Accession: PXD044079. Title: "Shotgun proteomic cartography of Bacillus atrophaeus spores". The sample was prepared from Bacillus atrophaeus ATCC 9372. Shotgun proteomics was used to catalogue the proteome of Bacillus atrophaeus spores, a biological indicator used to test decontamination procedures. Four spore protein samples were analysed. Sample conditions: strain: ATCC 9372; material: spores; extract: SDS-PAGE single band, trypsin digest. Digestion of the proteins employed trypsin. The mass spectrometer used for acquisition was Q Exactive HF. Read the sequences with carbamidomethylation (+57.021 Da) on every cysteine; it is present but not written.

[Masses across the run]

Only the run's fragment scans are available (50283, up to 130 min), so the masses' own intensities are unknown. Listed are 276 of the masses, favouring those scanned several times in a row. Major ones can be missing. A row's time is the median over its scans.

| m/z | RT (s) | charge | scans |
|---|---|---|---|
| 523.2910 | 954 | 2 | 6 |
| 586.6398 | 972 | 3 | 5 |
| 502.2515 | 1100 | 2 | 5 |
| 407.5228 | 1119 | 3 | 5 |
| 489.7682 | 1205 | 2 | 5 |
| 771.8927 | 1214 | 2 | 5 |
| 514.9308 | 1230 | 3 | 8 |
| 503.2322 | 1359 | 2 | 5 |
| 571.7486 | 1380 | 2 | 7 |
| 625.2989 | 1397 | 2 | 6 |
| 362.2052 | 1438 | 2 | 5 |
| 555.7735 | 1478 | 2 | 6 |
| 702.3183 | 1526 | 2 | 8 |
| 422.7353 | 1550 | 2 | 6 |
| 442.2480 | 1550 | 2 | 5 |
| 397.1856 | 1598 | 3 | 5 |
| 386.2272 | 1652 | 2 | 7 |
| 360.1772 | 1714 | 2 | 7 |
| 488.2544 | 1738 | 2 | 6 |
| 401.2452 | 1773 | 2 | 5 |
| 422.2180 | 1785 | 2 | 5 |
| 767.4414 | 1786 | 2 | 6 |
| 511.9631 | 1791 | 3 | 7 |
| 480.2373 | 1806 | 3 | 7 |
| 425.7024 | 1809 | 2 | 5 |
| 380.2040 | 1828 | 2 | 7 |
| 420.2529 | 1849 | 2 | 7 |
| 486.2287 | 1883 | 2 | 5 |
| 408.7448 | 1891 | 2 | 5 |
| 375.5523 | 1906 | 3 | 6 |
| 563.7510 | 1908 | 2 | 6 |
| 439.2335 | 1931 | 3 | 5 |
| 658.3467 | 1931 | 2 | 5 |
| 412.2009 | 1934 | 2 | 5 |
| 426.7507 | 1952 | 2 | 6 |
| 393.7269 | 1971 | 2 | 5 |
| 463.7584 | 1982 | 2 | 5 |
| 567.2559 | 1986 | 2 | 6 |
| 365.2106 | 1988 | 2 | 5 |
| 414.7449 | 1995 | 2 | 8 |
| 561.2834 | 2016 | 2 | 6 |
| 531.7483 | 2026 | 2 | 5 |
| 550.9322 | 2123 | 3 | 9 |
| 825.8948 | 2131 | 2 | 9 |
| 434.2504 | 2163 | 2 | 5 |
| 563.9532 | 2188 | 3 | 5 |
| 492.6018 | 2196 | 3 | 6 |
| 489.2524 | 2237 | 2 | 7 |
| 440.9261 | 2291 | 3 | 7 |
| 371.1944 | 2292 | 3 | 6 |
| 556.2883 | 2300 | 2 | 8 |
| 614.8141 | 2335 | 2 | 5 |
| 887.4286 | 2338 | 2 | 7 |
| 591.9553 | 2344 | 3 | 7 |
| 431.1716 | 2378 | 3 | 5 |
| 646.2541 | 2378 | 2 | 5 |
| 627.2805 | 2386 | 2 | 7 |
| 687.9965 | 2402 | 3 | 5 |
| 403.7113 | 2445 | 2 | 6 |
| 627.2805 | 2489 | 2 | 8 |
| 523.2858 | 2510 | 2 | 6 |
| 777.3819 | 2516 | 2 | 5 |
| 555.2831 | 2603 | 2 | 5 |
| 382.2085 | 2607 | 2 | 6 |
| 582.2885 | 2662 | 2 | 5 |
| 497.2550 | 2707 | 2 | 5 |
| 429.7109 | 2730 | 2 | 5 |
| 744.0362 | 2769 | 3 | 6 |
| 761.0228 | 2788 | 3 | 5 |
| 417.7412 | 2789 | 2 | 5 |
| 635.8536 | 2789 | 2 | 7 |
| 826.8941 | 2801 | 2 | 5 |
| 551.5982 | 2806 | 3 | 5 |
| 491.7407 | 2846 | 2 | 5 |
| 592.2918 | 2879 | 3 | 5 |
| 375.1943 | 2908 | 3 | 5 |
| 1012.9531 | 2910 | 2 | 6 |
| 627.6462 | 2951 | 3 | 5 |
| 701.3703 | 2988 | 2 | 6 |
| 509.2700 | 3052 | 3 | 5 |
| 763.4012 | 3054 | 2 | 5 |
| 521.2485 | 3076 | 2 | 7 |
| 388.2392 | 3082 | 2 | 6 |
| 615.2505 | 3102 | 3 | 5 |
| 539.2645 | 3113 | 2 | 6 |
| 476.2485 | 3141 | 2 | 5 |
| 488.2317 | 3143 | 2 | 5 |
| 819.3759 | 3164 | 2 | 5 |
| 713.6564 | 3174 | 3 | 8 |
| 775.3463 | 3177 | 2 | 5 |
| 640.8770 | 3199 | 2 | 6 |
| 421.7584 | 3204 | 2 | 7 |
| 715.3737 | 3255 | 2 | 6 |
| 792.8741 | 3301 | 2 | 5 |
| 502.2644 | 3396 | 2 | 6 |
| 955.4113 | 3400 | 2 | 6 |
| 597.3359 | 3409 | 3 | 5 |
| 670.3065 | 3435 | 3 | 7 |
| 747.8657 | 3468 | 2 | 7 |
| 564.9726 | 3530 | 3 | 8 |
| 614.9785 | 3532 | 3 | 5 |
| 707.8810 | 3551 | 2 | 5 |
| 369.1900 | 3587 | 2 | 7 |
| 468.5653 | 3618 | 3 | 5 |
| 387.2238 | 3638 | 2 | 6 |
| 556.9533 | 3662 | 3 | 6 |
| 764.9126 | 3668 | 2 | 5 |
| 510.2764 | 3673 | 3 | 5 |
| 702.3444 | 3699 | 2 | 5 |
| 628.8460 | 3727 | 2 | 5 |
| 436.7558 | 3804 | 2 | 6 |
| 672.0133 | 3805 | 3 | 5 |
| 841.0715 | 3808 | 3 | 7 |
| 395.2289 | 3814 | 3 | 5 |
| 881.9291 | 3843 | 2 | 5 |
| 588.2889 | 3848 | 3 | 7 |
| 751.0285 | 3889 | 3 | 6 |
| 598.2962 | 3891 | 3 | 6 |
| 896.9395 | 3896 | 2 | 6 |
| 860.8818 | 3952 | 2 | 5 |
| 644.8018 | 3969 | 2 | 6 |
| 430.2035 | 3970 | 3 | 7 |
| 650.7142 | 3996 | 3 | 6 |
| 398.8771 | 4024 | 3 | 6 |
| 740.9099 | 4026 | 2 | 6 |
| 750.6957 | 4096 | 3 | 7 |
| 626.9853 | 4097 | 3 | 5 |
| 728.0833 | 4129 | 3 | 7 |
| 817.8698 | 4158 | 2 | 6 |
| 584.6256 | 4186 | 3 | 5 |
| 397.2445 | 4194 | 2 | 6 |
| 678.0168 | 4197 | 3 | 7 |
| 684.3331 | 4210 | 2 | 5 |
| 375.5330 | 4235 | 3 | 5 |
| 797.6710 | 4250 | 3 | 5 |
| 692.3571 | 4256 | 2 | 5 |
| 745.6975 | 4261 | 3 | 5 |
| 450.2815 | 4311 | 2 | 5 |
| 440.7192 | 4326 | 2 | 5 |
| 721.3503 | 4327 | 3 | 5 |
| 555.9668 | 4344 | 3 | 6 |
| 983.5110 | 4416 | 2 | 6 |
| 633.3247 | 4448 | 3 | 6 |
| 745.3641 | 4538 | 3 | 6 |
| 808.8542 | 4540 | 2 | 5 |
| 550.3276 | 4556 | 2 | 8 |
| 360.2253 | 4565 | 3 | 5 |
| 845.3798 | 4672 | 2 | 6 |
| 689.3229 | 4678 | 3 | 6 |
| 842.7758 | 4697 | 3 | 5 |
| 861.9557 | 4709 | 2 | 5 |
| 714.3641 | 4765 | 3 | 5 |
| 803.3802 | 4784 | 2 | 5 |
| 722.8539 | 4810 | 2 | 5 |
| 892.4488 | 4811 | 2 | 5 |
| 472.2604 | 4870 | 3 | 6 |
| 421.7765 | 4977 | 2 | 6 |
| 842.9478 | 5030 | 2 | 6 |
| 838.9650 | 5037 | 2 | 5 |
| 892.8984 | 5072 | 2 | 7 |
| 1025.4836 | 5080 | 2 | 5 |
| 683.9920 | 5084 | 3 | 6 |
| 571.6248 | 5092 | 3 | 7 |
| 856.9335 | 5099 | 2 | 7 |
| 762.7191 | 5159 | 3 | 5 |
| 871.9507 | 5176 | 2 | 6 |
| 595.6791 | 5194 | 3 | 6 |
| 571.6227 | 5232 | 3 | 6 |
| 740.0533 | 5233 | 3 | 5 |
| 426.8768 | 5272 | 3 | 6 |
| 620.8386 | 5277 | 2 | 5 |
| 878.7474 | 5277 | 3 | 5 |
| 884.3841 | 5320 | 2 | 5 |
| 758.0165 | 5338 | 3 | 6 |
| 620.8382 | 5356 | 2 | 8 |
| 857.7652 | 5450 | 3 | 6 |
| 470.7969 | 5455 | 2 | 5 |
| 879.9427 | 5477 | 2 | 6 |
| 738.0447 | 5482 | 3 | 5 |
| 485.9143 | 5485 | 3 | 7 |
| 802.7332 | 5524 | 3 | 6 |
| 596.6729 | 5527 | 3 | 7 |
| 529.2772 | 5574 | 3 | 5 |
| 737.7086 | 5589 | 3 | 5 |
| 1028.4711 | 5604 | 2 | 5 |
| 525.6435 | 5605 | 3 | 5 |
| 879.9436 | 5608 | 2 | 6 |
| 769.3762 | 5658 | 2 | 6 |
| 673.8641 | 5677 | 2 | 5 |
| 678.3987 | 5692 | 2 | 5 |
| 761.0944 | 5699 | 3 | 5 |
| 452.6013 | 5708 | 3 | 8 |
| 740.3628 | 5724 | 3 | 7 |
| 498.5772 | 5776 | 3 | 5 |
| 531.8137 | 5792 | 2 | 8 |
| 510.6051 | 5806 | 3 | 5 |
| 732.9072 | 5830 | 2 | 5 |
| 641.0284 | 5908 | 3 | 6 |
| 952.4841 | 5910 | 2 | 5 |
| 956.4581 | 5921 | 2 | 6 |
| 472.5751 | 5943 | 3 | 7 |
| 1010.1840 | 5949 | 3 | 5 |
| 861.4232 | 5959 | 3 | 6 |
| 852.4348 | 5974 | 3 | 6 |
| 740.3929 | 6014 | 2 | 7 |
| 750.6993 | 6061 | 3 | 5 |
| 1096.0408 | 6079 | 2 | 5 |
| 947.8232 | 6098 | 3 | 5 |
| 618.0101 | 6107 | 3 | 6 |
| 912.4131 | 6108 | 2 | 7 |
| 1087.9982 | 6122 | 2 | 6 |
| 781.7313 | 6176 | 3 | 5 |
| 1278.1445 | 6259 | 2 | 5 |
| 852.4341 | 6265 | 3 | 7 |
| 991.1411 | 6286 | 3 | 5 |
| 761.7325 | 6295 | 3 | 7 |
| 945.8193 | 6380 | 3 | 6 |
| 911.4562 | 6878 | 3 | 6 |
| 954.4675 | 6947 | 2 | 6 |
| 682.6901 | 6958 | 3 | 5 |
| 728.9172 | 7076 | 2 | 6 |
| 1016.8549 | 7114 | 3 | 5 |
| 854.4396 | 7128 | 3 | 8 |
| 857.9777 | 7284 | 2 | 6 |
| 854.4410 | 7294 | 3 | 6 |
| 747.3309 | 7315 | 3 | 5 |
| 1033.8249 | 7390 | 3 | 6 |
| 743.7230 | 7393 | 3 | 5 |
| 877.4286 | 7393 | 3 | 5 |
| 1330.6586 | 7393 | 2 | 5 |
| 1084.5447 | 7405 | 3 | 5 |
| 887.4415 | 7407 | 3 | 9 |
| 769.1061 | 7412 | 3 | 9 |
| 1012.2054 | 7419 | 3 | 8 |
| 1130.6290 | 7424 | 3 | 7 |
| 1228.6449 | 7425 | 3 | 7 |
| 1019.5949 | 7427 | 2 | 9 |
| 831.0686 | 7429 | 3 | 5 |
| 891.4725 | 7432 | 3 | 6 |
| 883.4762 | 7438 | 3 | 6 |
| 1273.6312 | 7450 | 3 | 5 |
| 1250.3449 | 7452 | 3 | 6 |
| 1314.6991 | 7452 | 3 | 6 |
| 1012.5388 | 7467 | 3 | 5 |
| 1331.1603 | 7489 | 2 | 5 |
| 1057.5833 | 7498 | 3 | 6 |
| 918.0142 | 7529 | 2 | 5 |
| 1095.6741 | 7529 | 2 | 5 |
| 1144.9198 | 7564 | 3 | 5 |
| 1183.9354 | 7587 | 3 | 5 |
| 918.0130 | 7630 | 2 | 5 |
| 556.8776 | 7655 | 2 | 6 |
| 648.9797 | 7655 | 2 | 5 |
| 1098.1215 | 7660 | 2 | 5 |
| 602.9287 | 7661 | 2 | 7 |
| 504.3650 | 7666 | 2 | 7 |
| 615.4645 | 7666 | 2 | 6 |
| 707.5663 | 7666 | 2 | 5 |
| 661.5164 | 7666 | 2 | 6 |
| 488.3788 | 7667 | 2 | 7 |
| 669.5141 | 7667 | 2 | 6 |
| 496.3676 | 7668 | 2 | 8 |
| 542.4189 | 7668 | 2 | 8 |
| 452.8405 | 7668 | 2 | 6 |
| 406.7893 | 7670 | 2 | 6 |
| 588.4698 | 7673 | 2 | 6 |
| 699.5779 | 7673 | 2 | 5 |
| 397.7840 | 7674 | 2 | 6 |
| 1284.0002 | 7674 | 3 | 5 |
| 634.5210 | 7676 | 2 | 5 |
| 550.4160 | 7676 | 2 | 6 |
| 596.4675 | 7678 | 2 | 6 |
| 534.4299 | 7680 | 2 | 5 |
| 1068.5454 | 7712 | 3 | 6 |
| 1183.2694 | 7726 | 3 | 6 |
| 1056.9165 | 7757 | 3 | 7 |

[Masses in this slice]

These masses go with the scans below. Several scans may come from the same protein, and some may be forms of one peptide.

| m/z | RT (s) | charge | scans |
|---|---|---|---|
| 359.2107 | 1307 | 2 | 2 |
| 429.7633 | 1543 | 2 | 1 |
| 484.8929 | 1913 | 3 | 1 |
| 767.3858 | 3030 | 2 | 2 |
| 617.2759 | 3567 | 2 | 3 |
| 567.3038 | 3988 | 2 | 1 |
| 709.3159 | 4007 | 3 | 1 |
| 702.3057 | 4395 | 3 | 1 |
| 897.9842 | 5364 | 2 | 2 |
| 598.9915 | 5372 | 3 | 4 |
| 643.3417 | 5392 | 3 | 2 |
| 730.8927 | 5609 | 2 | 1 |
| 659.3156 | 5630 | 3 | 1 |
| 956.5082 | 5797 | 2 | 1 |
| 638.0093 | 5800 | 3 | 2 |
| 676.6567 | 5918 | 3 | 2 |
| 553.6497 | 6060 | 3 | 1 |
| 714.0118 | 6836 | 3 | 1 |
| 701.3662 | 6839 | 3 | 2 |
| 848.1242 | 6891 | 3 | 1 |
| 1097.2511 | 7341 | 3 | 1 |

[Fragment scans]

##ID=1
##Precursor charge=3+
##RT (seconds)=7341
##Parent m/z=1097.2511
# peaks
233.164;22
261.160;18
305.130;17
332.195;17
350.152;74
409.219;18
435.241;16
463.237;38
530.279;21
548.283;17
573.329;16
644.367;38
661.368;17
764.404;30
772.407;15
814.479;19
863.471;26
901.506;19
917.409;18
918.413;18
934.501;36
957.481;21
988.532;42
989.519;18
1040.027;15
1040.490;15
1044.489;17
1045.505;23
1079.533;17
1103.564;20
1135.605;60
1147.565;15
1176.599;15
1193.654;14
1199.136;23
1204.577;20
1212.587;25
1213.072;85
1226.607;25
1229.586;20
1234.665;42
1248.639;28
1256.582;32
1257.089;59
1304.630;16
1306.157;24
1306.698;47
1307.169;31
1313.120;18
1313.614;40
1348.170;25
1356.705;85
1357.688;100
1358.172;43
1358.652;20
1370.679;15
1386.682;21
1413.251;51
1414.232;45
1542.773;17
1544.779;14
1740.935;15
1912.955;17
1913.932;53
Annotation: y6 (573.329), y7 (644.367), y9 (814.479), y10 (901.506), y11 (988.532), y12 (1135.605), y13 (1234.665), y23^2+ (1199.136), y26^2+ (1356.705), y27^2+ (1413.251), b3 (350.152), b4 (463.237), y26-NH3^2+ (1348.170), a4 (435.241)
Putative peptide: FAMLLTDVSDIVKDTEFKVFSSAVANGGVVK as its M+2 isotope
Certainty: 90%

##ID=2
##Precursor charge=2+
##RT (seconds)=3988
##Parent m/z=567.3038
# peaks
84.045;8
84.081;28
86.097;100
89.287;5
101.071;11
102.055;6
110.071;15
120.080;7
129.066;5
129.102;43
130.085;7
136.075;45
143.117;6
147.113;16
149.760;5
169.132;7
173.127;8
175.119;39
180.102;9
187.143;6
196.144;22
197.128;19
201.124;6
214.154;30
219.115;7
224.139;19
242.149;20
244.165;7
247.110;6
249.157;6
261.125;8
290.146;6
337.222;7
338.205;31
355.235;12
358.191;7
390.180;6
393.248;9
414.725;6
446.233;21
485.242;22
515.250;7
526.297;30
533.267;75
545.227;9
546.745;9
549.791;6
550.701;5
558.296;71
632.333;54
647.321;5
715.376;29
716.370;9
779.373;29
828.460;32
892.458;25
Annotation: y1 (175.119), y2 (290.146), y4 (446.233), y5 (533.267), y6 (632.333), y7 (779.373), y8 (892.458), b2 (242.149), b3 (355.235), y5-H2O (515.250), y7-CH4SO (715.376), y8-CH4SO (828.460), b2-H2O (224.139), b3-H2O (337.222), b3-NH3 (338.205), b4-NH3 (485.242), a1 (101.071), a2 (214.154), p-H2O^2+ (558.296), M[Oxidation]V-CO internal (219.115), M[Oxidation]V internal (247.110), LM[Oxidation] internal (261.125), Q-NH3 immonium (84.045), L/I immonium (86.097)
Putative peptide: QLLM[Oxidation]VSGVDR
Certainty: 99%

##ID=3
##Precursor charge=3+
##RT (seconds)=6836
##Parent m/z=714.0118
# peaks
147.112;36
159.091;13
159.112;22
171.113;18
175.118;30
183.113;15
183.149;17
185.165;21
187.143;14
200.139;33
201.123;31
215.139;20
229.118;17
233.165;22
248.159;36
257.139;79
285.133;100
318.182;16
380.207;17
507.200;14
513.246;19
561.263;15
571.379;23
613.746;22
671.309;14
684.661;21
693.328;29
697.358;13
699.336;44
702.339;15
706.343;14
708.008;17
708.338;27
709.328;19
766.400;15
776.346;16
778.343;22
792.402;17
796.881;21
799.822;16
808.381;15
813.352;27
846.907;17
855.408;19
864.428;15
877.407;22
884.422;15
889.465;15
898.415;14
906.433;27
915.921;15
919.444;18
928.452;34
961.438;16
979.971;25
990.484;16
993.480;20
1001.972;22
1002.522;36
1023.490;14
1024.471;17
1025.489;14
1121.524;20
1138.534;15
Annotation: y1 (147.112), y2 (248.159), y5 (571.379), y16^2+ (928.452), y17^2+ (1001.972), b2 (285.133), b4 (513.246), b7 (813.352), b10^2+ (613.746), y16-H2O^2+ (919.444), y17-NH3^2+ (993.480), b3-H2O (380.207), a2 (257.139), p-H2O^3+ (708.008), p-NH3^3+ (708.338), GFL internal (318.182)
Putative peptide: HFLDENGFLDIETPILTK plus a calcium ion in place of two protons (+37.947 Da), site not determined
Certainty: 40%

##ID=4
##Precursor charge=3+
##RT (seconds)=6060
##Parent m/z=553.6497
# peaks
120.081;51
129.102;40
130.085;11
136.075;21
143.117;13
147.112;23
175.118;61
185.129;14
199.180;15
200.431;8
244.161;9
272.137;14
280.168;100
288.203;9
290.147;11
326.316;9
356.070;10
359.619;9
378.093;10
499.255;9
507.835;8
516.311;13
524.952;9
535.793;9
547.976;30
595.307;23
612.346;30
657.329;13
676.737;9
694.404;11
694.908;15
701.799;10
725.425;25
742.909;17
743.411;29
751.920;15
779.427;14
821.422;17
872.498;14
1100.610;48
Annotation: y1 (175.118), y2 (290.147), y4^2+ (280.168), y12^2+ (694.404), y13^2+ (751.920), b2 (272.137), b5 (499.255), b6 (612.346), b7 (725.425), b8 (872.498), b10 (1100.610), b13^2+ (742.909), y5-NH3 (657.329), y13-NH3^2+ (743.411), p-NH3^3+ (547.976), F immonium (120.081), y12^2+ iso1 (694.908)
Putative peptide: RDLGGLIFIDLRDR
Certainty: 99%

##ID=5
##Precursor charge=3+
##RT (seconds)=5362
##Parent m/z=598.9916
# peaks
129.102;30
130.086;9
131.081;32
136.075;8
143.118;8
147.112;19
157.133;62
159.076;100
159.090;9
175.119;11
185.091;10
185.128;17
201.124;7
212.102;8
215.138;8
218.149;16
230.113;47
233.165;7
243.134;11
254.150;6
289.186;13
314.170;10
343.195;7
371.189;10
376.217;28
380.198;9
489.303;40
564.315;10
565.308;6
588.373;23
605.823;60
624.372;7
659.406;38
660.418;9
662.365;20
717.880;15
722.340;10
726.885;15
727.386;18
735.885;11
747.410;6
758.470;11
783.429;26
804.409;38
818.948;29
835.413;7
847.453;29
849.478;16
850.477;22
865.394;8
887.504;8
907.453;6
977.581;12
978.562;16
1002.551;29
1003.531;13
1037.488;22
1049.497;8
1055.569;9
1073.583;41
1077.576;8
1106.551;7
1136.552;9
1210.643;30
Annotation: y1 (147.112), y2 (218.149), y3 (289.186), y4 (376.217), y5 (489.303), y6 (588.373), y7 (659.406), y8 (758.470), y10 (1002.551), y11 (1073.583), y12 (1210.643), y12^2+ (605.823), y13^2+ (662.365), y14^2+ (726.885), y15^2+ (783.429), y16^2+ (818.948), y17^2+ (847.453), y17^3+ (565.308), b2 (159.076), b3 (230.113), b4 (343.195), b10 (1037.488), b11 (1136.552), y1-H2O (129.102), y1-NH3 (130.086), y2-NH3 (201.124), y11-H2O (1055.569), y14-H2O^2+ (717.880), b3-H2O (212.102), a2 (131.081), AI-CO internal (157.133), AI internal (185.128), IE-CO internal (215.138), IE internal (243.134), AIE internal (314.170), GAIE internal (371.189), y14^2+ iso1 (727.386)
Putative peptide: TGAIEIHADEVAVLSAAK
Certainty: 99%

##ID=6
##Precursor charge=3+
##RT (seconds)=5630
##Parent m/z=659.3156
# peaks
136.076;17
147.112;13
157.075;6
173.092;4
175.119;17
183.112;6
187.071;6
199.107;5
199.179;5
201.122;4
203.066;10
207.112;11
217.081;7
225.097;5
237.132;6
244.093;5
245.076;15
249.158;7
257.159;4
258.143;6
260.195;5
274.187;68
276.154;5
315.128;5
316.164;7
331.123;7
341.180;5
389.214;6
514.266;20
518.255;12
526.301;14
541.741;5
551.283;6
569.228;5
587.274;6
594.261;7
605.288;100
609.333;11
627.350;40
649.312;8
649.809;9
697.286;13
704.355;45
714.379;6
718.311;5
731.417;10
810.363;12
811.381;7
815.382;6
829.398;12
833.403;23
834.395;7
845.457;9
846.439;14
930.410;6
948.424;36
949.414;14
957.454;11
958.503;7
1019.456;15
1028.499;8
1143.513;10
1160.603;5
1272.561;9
Annotation: y1 (175.119), y2 (274.187), y3 (389.214), y4 (518.255), y5 (605.288), y6 (704.355), y7 (833.403), y8 (948.424), y9 (1019.456), b2 (199.107), b5 (514.266), b6 (627.350), b7 (714.379), b8 (829.398), b9 (957.454), b10 (1028.499), b11 (1143.513), b12 (1272.561), y2-NH3 (257.159), y5-H2O (587.274), y7-H2O (815.382), y8-H2O (930.410), b6-H2O (609.333), IS-H2O internal (183.112), AD internal (187.071), IS internal (201.122), SD internal (203.066), SE internal (217.081), DQ internal (244.093), DE internal (245.076), DQA internal (315.128), PFA internal (316.164), SDQ internal (331.123), PPFAI internal (526.301)
Putative peptide: TPPFAISDQADEVSEDVR
Certainty: 99%

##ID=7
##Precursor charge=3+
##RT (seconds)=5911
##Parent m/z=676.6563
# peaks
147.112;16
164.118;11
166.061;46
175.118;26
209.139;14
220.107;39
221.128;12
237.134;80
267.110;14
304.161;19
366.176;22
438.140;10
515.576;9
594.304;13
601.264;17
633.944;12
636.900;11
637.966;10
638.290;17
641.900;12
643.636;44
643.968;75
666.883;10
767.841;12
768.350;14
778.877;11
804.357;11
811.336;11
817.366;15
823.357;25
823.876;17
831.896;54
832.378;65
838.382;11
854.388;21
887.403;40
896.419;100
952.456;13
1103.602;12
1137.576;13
Annotation: nothing assigned
Putative peptide: none found

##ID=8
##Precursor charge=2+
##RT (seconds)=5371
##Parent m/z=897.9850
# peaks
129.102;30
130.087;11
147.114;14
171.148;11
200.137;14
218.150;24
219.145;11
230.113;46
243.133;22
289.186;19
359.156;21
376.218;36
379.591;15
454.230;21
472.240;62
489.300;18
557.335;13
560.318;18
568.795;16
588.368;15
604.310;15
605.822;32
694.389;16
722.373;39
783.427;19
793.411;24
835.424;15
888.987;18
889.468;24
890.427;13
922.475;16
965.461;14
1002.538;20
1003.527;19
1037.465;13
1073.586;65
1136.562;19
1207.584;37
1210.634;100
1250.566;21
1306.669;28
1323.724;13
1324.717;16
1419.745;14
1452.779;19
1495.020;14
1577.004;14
Same neutral mass as scan 5, in a different charge state and at about the same time. The peaks in common include that scan's y4, y5, y6, y10, y11, y12, y12^2+ and y15^2+.
Annotation: y1 (147.114), y2 (218.150), y3 (289.186), y4 (376.218), y5 (489.300), y6 (588.368), y10 (1002.538), y11 (1073.586), y12 (1210.634), y12^2+ (605.822), y13 (1323.724), y14 (1452.779), y15^2+ (783.427), b3 (230.113), b5 (472.240), b7 (722.373), b8 (793.411), b11 (1136.562), b12 (1207.584), b12^2+ (604.310), b13 (1306.669), b14 (1419.745), y1-H2O (129.102), y1-NH3 (130.087), y2-H2O (200.137), b5-H2O (454.230), b9-H2O (890.427), a7 (694.389), p-H2O^2+ (888.987), p-NH3^2+ (889.468), IE internal (243.133), y13 iso1 (1324.717)
Putative peptide: TGAIEIHADEVAVLSAAK
Certainty: 99%

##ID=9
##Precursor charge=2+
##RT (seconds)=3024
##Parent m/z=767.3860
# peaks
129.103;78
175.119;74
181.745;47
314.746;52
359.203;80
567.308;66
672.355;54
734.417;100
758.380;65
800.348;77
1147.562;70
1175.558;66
Annotation: y1 (175.119), y3 (359.203), y6 (734.417), y10^2+ (567.308), b8 (800.348), b11 (1175.558), p-H2O^2+ (758.380)
Putative peptide: SSPEGARDYLVPSR
Certainty: 90%

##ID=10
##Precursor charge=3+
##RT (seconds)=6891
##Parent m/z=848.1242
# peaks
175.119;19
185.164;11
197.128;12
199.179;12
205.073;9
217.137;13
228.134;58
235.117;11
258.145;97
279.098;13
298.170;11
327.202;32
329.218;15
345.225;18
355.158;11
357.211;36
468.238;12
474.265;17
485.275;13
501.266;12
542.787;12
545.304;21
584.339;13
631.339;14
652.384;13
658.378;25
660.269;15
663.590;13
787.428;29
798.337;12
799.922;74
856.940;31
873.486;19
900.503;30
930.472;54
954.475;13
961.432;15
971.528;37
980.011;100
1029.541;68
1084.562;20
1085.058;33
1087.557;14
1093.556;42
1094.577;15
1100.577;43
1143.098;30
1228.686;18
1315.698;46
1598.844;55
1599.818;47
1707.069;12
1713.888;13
Annotation: y1 (175.119), y3 (345.225), y4 (474.265), y5 (545.304), y6 (658.378), y7 (787.428), y8 (900.503), y10 (1100.577), y11 (1228.686), y12 (1315.698), y15 (1598.844), y15^2+ (799.922), y16^2+ (856.940), y17^2+ (930.472), y18^2+ (980.011), y19^2+ (1029.541), y20^2+ (1093.556), y21^2+ (1143.098), b3 (258.145), b4 (357.211), b5 (485.275), b6 (584.339), y20-H2O^2+ (1084.562), y20-NH3^2+ (1085.058), b5-NH3 (468.238), a4 (329.218), VQ internal (228.134), VQV internal (327.202)
Putative peptide: SGIVQVVFNPDASKEALEIAEGIR
Certainty: 99%

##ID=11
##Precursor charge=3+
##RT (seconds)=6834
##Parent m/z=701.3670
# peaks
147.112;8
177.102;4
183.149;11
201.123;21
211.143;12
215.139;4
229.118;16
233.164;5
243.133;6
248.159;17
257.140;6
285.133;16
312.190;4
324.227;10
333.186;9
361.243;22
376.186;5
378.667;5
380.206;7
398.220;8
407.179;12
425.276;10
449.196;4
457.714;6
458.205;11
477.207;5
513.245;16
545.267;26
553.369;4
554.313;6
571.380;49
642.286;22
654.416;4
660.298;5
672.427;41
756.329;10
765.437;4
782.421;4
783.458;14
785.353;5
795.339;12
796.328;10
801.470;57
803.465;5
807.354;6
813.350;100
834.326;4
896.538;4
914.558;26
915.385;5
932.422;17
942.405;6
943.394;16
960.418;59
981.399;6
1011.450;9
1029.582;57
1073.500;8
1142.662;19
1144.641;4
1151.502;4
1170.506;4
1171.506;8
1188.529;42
Annotation: y1 (147.112), y2 (248.159), y3 (361.243), y5 (571.380), y6 (672.427), y7 (801.470), y8 (914.558), y9 (1029.582), y10 (1142.662), b2 (285.133), b3 (398.220), b4 (513.245), b5 (642.286), b6 (756.329), b6^2+ (378.667), b7 (813.350), b7^2+ (407.179), b8 (960.418), b9 (1073.500), b10 (1188.529), y5-H2O (553.369), y6-H2O (654.416), y7-H2O (783.458), y8-H2O (896.538), b3-H2O (380.206), b7-H2O (795.339), b7-NH3 (796.328), b8-H2O (942.405), b8-NH3 (943.394), b10-NH3 (1171.506), a2 (257.140), a7 (785.353), a8 (932.422), PI-CO internal (183.149), LD-CO internal (201.123), PI internal (211.143), LT internal (215.139), LD internal (229.118), IE internal (243.133), TPI internal (312.190), PIL internal (324.227), FLD internal (376.186), TPIL internal (425.276)
Putative peptide: HFLDENGFLDIETPILTK
Certainty: 99%
Probable co-eluting peptide: FGAFHCNFLGFFDPDGTR/3 at m/z 702.32, with y3 (333.186), y5 (545.267), b8 (981.399), y9 (1011.450), b10 (1151.502)

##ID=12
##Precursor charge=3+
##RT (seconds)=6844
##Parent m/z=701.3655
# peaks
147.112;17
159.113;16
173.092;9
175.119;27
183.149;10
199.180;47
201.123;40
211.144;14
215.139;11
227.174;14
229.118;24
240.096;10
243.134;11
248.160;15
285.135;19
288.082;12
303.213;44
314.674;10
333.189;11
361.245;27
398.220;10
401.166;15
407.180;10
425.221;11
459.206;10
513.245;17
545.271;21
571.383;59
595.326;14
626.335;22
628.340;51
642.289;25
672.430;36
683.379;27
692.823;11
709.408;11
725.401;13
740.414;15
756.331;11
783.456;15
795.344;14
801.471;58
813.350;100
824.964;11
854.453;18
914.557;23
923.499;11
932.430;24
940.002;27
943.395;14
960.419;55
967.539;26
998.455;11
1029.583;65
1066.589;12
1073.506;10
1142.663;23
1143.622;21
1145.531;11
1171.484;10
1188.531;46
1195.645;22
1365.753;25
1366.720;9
Same precursor as scan 11 and at about the same time. The peaks in common include scan 11's y2, y3, y5, y6, y7, y8, y9 and y10.
Annotation: y1 (147.112), y2 (248.160), y3 (361.245), y5 (571.383), y6 (672.430), y7 (801.471), y8 (914.557), y9 (1029.583), y10 (1142.663), b2 (285.135), b3 (398.220), b4 (513.245), b5 (642.289), b6 (756.331), b7 (813.350), b7^2+ (407.180), b8 (960.419), b9 (1073.506), b10 (1188.531), y7-H2O (783.456), b7-H2O (795.344), b8-NH3 (943.395), a8 (932.430), PI-CO internal (183.149), IL-CO internal (199.180), LD-CO internal (201.123), PI internal (211.144), LT internal (215.139), IL internal (227.174), LD internal (229.118), IE internal (243.134), DIET internal (459.206)
Putative peptide: HFLDENGFLDIETPILTK
Certainty: 99%

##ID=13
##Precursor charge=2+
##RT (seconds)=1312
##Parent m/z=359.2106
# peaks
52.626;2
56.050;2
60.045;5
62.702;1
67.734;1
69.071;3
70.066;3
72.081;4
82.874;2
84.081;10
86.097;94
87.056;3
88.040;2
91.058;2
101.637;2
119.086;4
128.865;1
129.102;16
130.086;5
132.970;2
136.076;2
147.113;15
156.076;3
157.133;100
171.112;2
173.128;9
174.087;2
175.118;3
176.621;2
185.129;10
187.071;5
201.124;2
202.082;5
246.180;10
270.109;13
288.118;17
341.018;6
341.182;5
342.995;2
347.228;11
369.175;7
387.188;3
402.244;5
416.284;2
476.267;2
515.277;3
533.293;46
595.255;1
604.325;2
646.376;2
Annotation: y1 (147.113), y2 (246.180), y3 (347.228), y4 (476.267), y5 (533.293), y6 (646.376), b2 (185.129), y1-H2O (129.102), y1-NH3 (130.086), y5-H2O (515.277), a2 (157.133), IG internal (171.112), TV-CO internal (173.128), GE internal (187.071), TV internal (201.124), GET-H2O internal (270.109), GET internal (288.118), GETV internal (387.188), V immonium (72.081), K-NH3 immonium (84.081), L/I immonium (86.097)
Putative peptide: AIGETVK
Certainty: 99%

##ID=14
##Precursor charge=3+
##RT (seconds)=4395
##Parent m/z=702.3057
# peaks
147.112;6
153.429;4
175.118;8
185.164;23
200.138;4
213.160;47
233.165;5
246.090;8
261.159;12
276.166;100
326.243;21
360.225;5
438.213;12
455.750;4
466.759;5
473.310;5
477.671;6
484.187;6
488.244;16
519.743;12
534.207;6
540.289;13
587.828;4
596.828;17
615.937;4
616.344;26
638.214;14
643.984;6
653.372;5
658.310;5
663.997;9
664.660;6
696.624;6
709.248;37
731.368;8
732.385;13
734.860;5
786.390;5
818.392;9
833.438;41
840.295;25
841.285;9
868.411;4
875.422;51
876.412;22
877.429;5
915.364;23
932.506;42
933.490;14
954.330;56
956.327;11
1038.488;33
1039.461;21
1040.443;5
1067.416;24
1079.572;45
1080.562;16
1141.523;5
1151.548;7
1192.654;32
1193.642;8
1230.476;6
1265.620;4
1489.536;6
Annotation: y1 (175.118), y2 (276.166), y4 (488.244), y5 (616.344), y6 (731.368), y7 (818.392), y8 (875.422), y8^2+ (438.213), y9 (1038.488), y9^2+ (519.743), y10 (1151.548), y11 (1265.620), b5 (638.214), b6 (709.248), b7 (840.295), b8 (954.330), b9 (1067.416), b10 (1230.476), b13 (1489.536), b16^2+ (915.364), p-NH3^3+ (696.624), MN internal (246.090)
Putative peptide: M[Oxidation]TYED[Dehydrated]AMNLYGSDKPDTR
Certainty: 35%
Next best: M[Oxidation]TYE[Dehydrated]DAMNLYGSDKPDTR 30%; M[Oxidation]T[Dehydrated]YEDAMNLYGSDKPDTR 20%

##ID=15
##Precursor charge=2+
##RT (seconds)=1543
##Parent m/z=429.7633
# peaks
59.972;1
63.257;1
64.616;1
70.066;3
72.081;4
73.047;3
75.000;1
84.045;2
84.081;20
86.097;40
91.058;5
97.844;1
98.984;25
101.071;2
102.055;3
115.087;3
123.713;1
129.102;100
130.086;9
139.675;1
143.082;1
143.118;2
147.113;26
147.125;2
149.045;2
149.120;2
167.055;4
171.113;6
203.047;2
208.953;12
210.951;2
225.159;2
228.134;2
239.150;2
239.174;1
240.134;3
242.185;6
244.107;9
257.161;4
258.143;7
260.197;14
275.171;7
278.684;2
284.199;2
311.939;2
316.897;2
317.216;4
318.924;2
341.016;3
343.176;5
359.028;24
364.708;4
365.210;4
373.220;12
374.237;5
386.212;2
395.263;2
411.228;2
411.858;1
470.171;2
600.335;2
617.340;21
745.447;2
Annotation: y1 (147.113), y2 (275.171), y3 (374.237), y5 (617.340), y6^2+ (373.220), b2 (242.185), y1-H2O (129.102), y1-NH3 (130.086), y2-H2O (257.161), y2-NH3 (258.143), y6-NH3^2+ (364.708), b2-NH3 (225.159), GWV internal (343.176), V immonium (72.081), Q-NH3 immonium (84.045), K-NH3 immonium (84.081), L/I immonium (86.097), Q immonium (101.071)
Putative peptide: LKGWVQK
Certainty: 85%

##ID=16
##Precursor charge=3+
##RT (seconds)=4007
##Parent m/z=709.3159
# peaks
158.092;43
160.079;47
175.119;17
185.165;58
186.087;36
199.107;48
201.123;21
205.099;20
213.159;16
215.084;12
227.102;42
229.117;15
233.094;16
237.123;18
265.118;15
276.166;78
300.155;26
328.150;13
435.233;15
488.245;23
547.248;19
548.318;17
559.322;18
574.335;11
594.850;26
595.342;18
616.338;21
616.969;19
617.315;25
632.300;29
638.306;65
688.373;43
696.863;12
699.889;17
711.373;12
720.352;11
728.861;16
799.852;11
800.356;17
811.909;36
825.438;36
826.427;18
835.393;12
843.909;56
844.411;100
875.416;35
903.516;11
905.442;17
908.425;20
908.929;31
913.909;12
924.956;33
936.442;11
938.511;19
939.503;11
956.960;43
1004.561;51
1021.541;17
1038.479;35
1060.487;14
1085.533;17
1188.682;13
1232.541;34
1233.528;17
Annotation: y1 (175.119), y2 (276.166), y4 (488.245), y5 (616.338), y8 (875.416), y9 (1038.479), y14^2+ (799.852), b2 (233.094), y1-NH3 (158.092), b2-H2O (215.084), a2 (205.099), y14^2+ iso1 (800.356)
Putative peptide: MTYEDAM[Oxidation]NLYGSDKPDTR as its M+3 isotope
Certainty: 90%

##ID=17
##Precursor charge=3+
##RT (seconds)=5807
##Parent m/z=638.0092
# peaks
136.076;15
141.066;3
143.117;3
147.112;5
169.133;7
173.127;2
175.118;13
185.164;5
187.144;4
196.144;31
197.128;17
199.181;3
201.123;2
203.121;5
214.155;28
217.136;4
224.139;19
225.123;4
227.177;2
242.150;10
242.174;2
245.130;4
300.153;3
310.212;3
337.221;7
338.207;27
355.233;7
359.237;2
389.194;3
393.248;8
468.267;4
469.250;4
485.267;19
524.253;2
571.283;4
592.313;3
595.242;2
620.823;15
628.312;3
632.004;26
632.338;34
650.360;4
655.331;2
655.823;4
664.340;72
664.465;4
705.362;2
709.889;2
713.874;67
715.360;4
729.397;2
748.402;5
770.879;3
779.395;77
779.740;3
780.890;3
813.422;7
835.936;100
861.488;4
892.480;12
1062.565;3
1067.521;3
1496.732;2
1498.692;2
Relative to scan 2, the neutral mass is about 778.41 Da heavier. Recurring here: scan 2's b2, b3 and y1.
Annotation: y1 (175.118), y3 (359.237), y5 (650.360), y6 (813.422), y7^2+ (485.267), y9^2+ (592.313), y10^2+ (620.823), y11^2+ (664.340), y12^2+ (713.874), y13^2+ (779.395), y14^2+ (835.936), y15^2+ (892.480), b2 (242.150), b3 (355.233), b7 (729.397), y8-NH3 (1067.521), y11-H2O^2+ (655.331), y11-NH3^2+ (655.823), y12-NH3^2+ (705.362), y13-NH3^2+ (770.879), b2-H2O (224.139), b2-NH3 (225.123), b3-H2O (337.221), b3-NH3 (338.207), b4-H2O (468.267), b4-NH3 (469.250), a2 (214.155), p-H2O^3+ (632.004), p-NH3^3+ (632.338), LL-CO internal (199.181), LM-CO internal (217.136), LL internal (227.177), LM internal (245.130), Y immonium (136.076)
Putative peptide: QLLMVSGVDRYYQIAR
Certainty: 99%

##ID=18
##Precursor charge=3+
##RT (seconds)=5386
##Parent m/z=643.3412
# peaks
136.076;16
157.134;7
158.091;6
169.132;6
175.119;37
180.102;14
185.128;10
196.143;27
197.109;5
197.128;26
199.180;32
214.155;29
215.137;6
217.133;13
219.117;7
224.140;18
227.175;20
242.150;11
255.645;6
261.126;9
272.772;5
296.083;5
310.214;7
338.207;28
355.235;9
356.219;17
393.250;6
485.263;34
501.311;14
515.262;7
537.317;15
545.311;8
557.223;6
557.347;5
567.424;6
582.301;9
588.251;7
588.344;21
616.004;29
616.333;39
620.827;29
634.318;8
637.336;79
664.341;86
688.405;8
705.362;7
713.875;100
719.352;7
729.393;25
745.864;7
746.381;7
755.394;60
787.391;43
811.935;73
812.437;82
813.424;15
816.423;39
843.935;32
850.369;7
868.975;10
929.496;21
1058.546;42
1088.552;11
Against scan 17, the neutral mass is about 16.00 Da heavier. Shared peaks include scan 17's b2, b3, y1, y6, y7^2+, y10^2+, y11^2+ and y12^2+. Shifted by that mass, divided by the ion's charge: that scan's y13^2+ to 787.391, y14^2+ to 843.935.
Annotation: y1 (175.119), y6 (813.424), y7^2+ (485.263), y10^2+ (620.827), y11^2+ (664.341), y12^2+ (713.875), y13^2+ (787.391), y14^2+ (843.935), b2 (242.150), b3 (355.235), y1-NH3 (158.091), y12-NH3^2+ (705.362), y13-CH4SO^2+ (755.394), y14-CH4SO^2+ (811.935), b2-H2O (224.140), b3-NH3 (338.207), a2 (214.155), p-H2O^3+ (637.336), IA-CO internal (157.134), IA internal (185.128), LM[Oxidation] internal (261.126), Y immonium (136.076), y14-CH4SO^2+ iso1 (812.437)
Putative peptide: QLLM[Oxidation]VSGVDRYYQIAR
Certainty: 99%
Probable co-eluting peptide: LIEISPENLTR/2 at m/z 642.86, with b2 (227.175), b3 (356.219), y6 (729.393), y7 (816.423), y9 (1058.546)

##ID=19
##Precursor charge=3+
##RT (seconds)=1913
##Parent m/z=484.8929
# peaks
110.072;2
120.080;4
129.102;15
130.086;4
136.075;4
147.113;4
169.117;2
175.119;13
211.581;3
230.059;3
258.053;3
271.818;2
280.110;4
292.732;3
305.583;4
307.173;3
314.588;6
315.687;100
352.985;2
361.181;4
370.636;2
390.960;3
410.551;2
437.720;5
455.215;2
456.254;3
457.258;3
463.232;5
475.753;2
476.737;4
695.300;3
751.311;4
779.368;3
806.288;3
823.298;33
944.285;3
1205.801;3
Annotation: y1 (175.119), y3 (361.181), y5^2+ (315.687), y7^2+ (437.720), b6 (823.298), y5-NH3^2+ (307.173), a2 (280.110), DLRA internal (456.254), F immonium (120.080)
Putative peptide: CFRDEDLRADR
Certainty: 90%

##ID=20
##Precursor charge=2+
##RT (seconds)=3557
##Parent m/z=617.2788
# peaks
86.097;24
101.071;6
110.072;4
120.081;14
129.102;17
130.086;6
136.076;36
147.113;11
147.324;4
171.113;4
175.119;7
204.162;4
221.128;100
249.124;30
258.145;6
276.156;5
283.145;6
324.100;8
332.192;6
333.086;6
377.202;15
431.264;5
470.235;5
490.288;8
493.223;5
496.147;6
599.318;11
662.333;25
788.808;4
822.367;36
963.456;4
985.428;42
Annotation: y1 (147.113), y2 (276.156), y3 (377.202), y4 (490.288), y6 (662.333), y7 (822.367), y8 (985.428), y8^2+ (493.223), b2 (249.124), y1-H2O (129.102), y1-NH3 (130.086), y2-H2O (258.145), a2 (221.128), YC internal (324.100), CGD internal (333.086), YCGD internal (496.147), L/I immonium (86.097), F immonium (120.081), Y immonium (136.076)
Putative peptide: TFYCGDITEK
Certainty: 99%

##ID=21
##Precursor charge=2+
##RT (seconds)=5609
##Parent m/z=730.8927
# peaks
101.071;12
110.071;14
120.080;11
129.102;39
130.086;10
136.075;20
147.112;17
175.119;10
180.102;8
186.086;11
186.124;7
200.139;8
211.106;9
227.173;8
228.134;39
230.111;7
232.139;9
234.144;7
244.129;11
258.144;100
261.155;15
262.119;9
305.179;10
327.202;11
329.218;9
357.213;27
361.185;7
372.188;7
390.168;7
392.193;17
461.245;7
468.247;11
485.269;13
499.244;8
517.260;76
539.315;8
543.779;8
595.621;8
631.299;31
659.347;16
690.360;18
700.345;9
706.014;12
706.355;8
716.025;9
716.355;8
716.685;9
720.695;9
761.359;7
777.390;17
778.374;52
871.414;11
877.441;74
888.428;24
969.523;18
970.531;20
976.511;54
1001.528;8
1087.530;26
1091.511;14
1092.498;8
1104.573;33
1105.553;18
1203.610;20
Relative to scan 10, the neutral mass is about 1081.58 Da lighter. The peaks in common include scan 10's b3, b4 and b5. Moved by the same mass: that scan's y15 to 517.260 (y5 here).
Annotation: y1 (147.112), y2 (234.144), y3 (305.179), y5 (517.260), y6 (631.299), y7 (778.374), y8 (877.441), y9 (976.511), y10 (1104.573), b3 (258.144), b4 (357.213), b5 (485.269), y1-H2O (129.102), y1-NH3 (130.086), y5-H2O (499.244), y7-NH3 (761.359), y10-NH3 (1087.530), y10-H2O^2+ (543.779), b5-NH3 (468.247), a4 (329.218), VQ-CO internal (200.139), VQ internal (228.134), FN internal (262.119), VQV internal (327.202), VFN internal (361.185), Q immonium (101.071), F immonium (120.080)
Putative peptide: SGIVQVVFNPDASK
Certainty: 99%
Probable co-eluting peptide: DKTSNITQLVADQSGQIMNK/3 at m/z 731.04, with b2 (244.129), y2 (261.155), y3 (392.193), y6 (690.360), y7 (777.390), b9 (1001.528), y10 (1091.511)

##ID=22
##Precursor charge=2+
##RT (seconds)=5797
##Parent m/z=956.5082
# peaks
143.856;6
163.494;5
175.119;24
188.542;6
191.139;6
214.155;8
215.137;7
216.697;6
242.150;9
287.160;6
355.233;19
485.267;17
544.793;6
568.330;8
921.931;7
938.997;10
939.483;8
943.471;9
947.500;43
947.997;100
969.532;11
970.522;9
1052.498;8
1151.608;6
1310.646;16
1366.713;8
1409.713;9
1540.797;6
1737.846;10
Same neutral mass as scan 17, in a different charge state and at about the same time. The peaks in common include scan 17's b2, b3 and y1.
Annotation: y1 (175.119), y7 (969.532), b2 (242.150), b3 (355.233), y11-NH3 (1310.646), y12-NH3 (1409.713), a2 (214.155), p-H2O^2+ (947.500), p-NH3^2+ (947.997)
Putative peptide: QLLMVSGVDRYYQIAR
Certainty: 90%

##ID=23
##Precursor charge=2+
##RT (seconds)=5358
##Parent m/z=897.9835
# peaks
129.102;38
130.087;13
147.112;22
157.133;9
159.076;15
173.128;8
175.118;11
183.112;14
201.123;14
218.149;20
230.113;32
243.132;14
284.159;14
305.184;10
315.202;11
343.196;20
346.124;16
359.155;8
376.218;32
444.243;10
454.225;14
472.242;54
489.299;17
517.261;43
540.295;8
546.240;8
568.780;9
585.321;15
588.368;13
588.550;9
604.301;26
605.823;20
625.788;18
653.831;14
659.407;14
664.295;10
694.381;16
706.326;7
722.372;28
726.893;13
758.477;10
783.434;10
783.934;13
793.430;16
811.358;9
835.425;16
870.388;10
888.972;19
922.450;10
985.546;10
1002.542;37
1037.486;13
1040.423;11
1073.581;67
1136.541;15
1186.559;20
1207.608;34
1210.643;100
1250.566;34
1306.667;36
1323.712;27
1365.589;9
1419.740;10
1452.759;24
The same neutral mass as scan 5, in a different charge state and at about the same time. The peaks in common include scan 5's y7, y8, y10, y11, y12, y12^2+, y14^2+ and y15^2+.
Annotation: y1 (147.112), y2 (218.149), y4 (376.218), y5 (489.299), y6 (588.368), y7 (659.407), y8 (758.477), y10 (1002.542), y11 (1073.581), y12 (1210.643), y12^2+ (605.823), y13 (1323.712), y14 (1452.759), y14^2+ (726.893), y15^2+ (783.434), b2 (159.076), b3 (230.113), b4 (343.196), b5 (472.242), b6 (585.321), b7 (722.372), b8 (793.430), b10 (1037.486), b11 (1136.541), b11^2+ (568.780), b12 (1207.608), b12^2+ (604.301), b13 (1306.667), b13^2+ (653.831), b14 (1419.740), y1-H2O (129.102), y1-NH3 (130.087), y2-NH3 (201.123), b5-H2O (454.225), a4 (315.202), a5 (444.243), p-H2O^2+ (888.972), IE internal (243.132), y15^2+ iso1 (783.934)
Putative peptide: TGAIEIHADEVAVLSAAK
Certainty: 99%
Probable co-eluting peptide: VTTEDPLNDFM[Oxidation]PDTGK/2 at m/z 898.41, with y5 (517.261), b5 (546.240), y6 (664.295), y7 (811.358), y11 (1250.566), y12 (1365.589)

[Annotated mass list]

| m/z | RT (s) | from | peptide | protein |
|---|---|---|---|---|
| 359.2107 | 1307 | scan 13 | AIGETVK | aspS |
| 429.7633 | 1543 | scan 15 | LKGWVQK | aspS |
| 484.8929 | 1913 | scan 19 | CFRDEDLRADR | aspS |
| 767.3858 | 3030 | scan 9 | SSPEGARDYLVPSR | aspS |
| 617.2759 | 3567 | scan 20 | TFYCGDITEK | aspS |
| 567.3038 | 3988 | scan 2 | QLLM[Oxidation]VSGVDR | aspS |
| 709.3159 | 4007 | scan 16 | MTYEDAM[Oxidation]NLYGSDKPDTR as its M+3 isotope | aspS |
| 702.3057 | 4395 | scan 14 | M[Oxidation]TYED[Dehydrated]AMNLYGSDKPDTR (site uncertain) | aspS |
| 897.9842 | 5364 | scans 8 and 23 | TGAIEIHADEVAVLSAAK | aspS |
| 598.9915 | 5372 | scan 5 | TGAIEIHADEVAVLSAAK | aspS |
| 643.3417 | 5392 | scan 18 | QLLM[Oxidation]VSGVDRYYQIAR | aspS |
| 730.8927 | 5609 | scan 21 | SGIVQVVFNPDASK | aspS |
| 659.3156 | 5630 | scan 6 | TPPFAISDQADEVSEDVR | aspS |
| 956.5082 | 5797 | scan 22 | QLLMVSGVDRYYQIAR | aspS |
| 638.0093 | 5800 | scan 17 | QLLMVSGVDRYYQIAR | aspS |
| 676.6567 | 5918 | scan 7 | no label | - |
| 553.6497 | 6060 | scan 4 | RDLGGLIFIDLRDR | aspS |
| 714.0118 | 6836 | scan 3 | HFLDENGFLDIETPILTK plus a calcium ion in place of two protons (+37.947 Da), site not determined (only a guess) | aspS, if the peptide is right |
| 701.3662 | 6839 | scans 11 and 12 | HFLDENGFLDIETPILTK | aspS |
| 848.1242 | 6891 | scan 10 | SGIVQVVFNPDASKEALEIAEGIR | aspS |
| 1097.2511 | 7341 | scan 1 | FAMLLTDVSDIVKDTEFKVFSSAVANGGVVK as its M+2 isotope | aspS |

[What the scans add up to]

- Scans 1, 2, 4, 5, 6, 8, 9, 10, 11, 12, 13, 14, 15, 16, 17, 18, 19, 20, 21, 22 and 23: 15 peptides of Aspartate--tRNA(Asp/Asn) ligase (aspS, A0ABM5LZS3). These scans cover residues 5-28, 30-67, 92-127, 156-187, 205-231 and 277-325 of its 592 residues. Scan 3 may belong here too.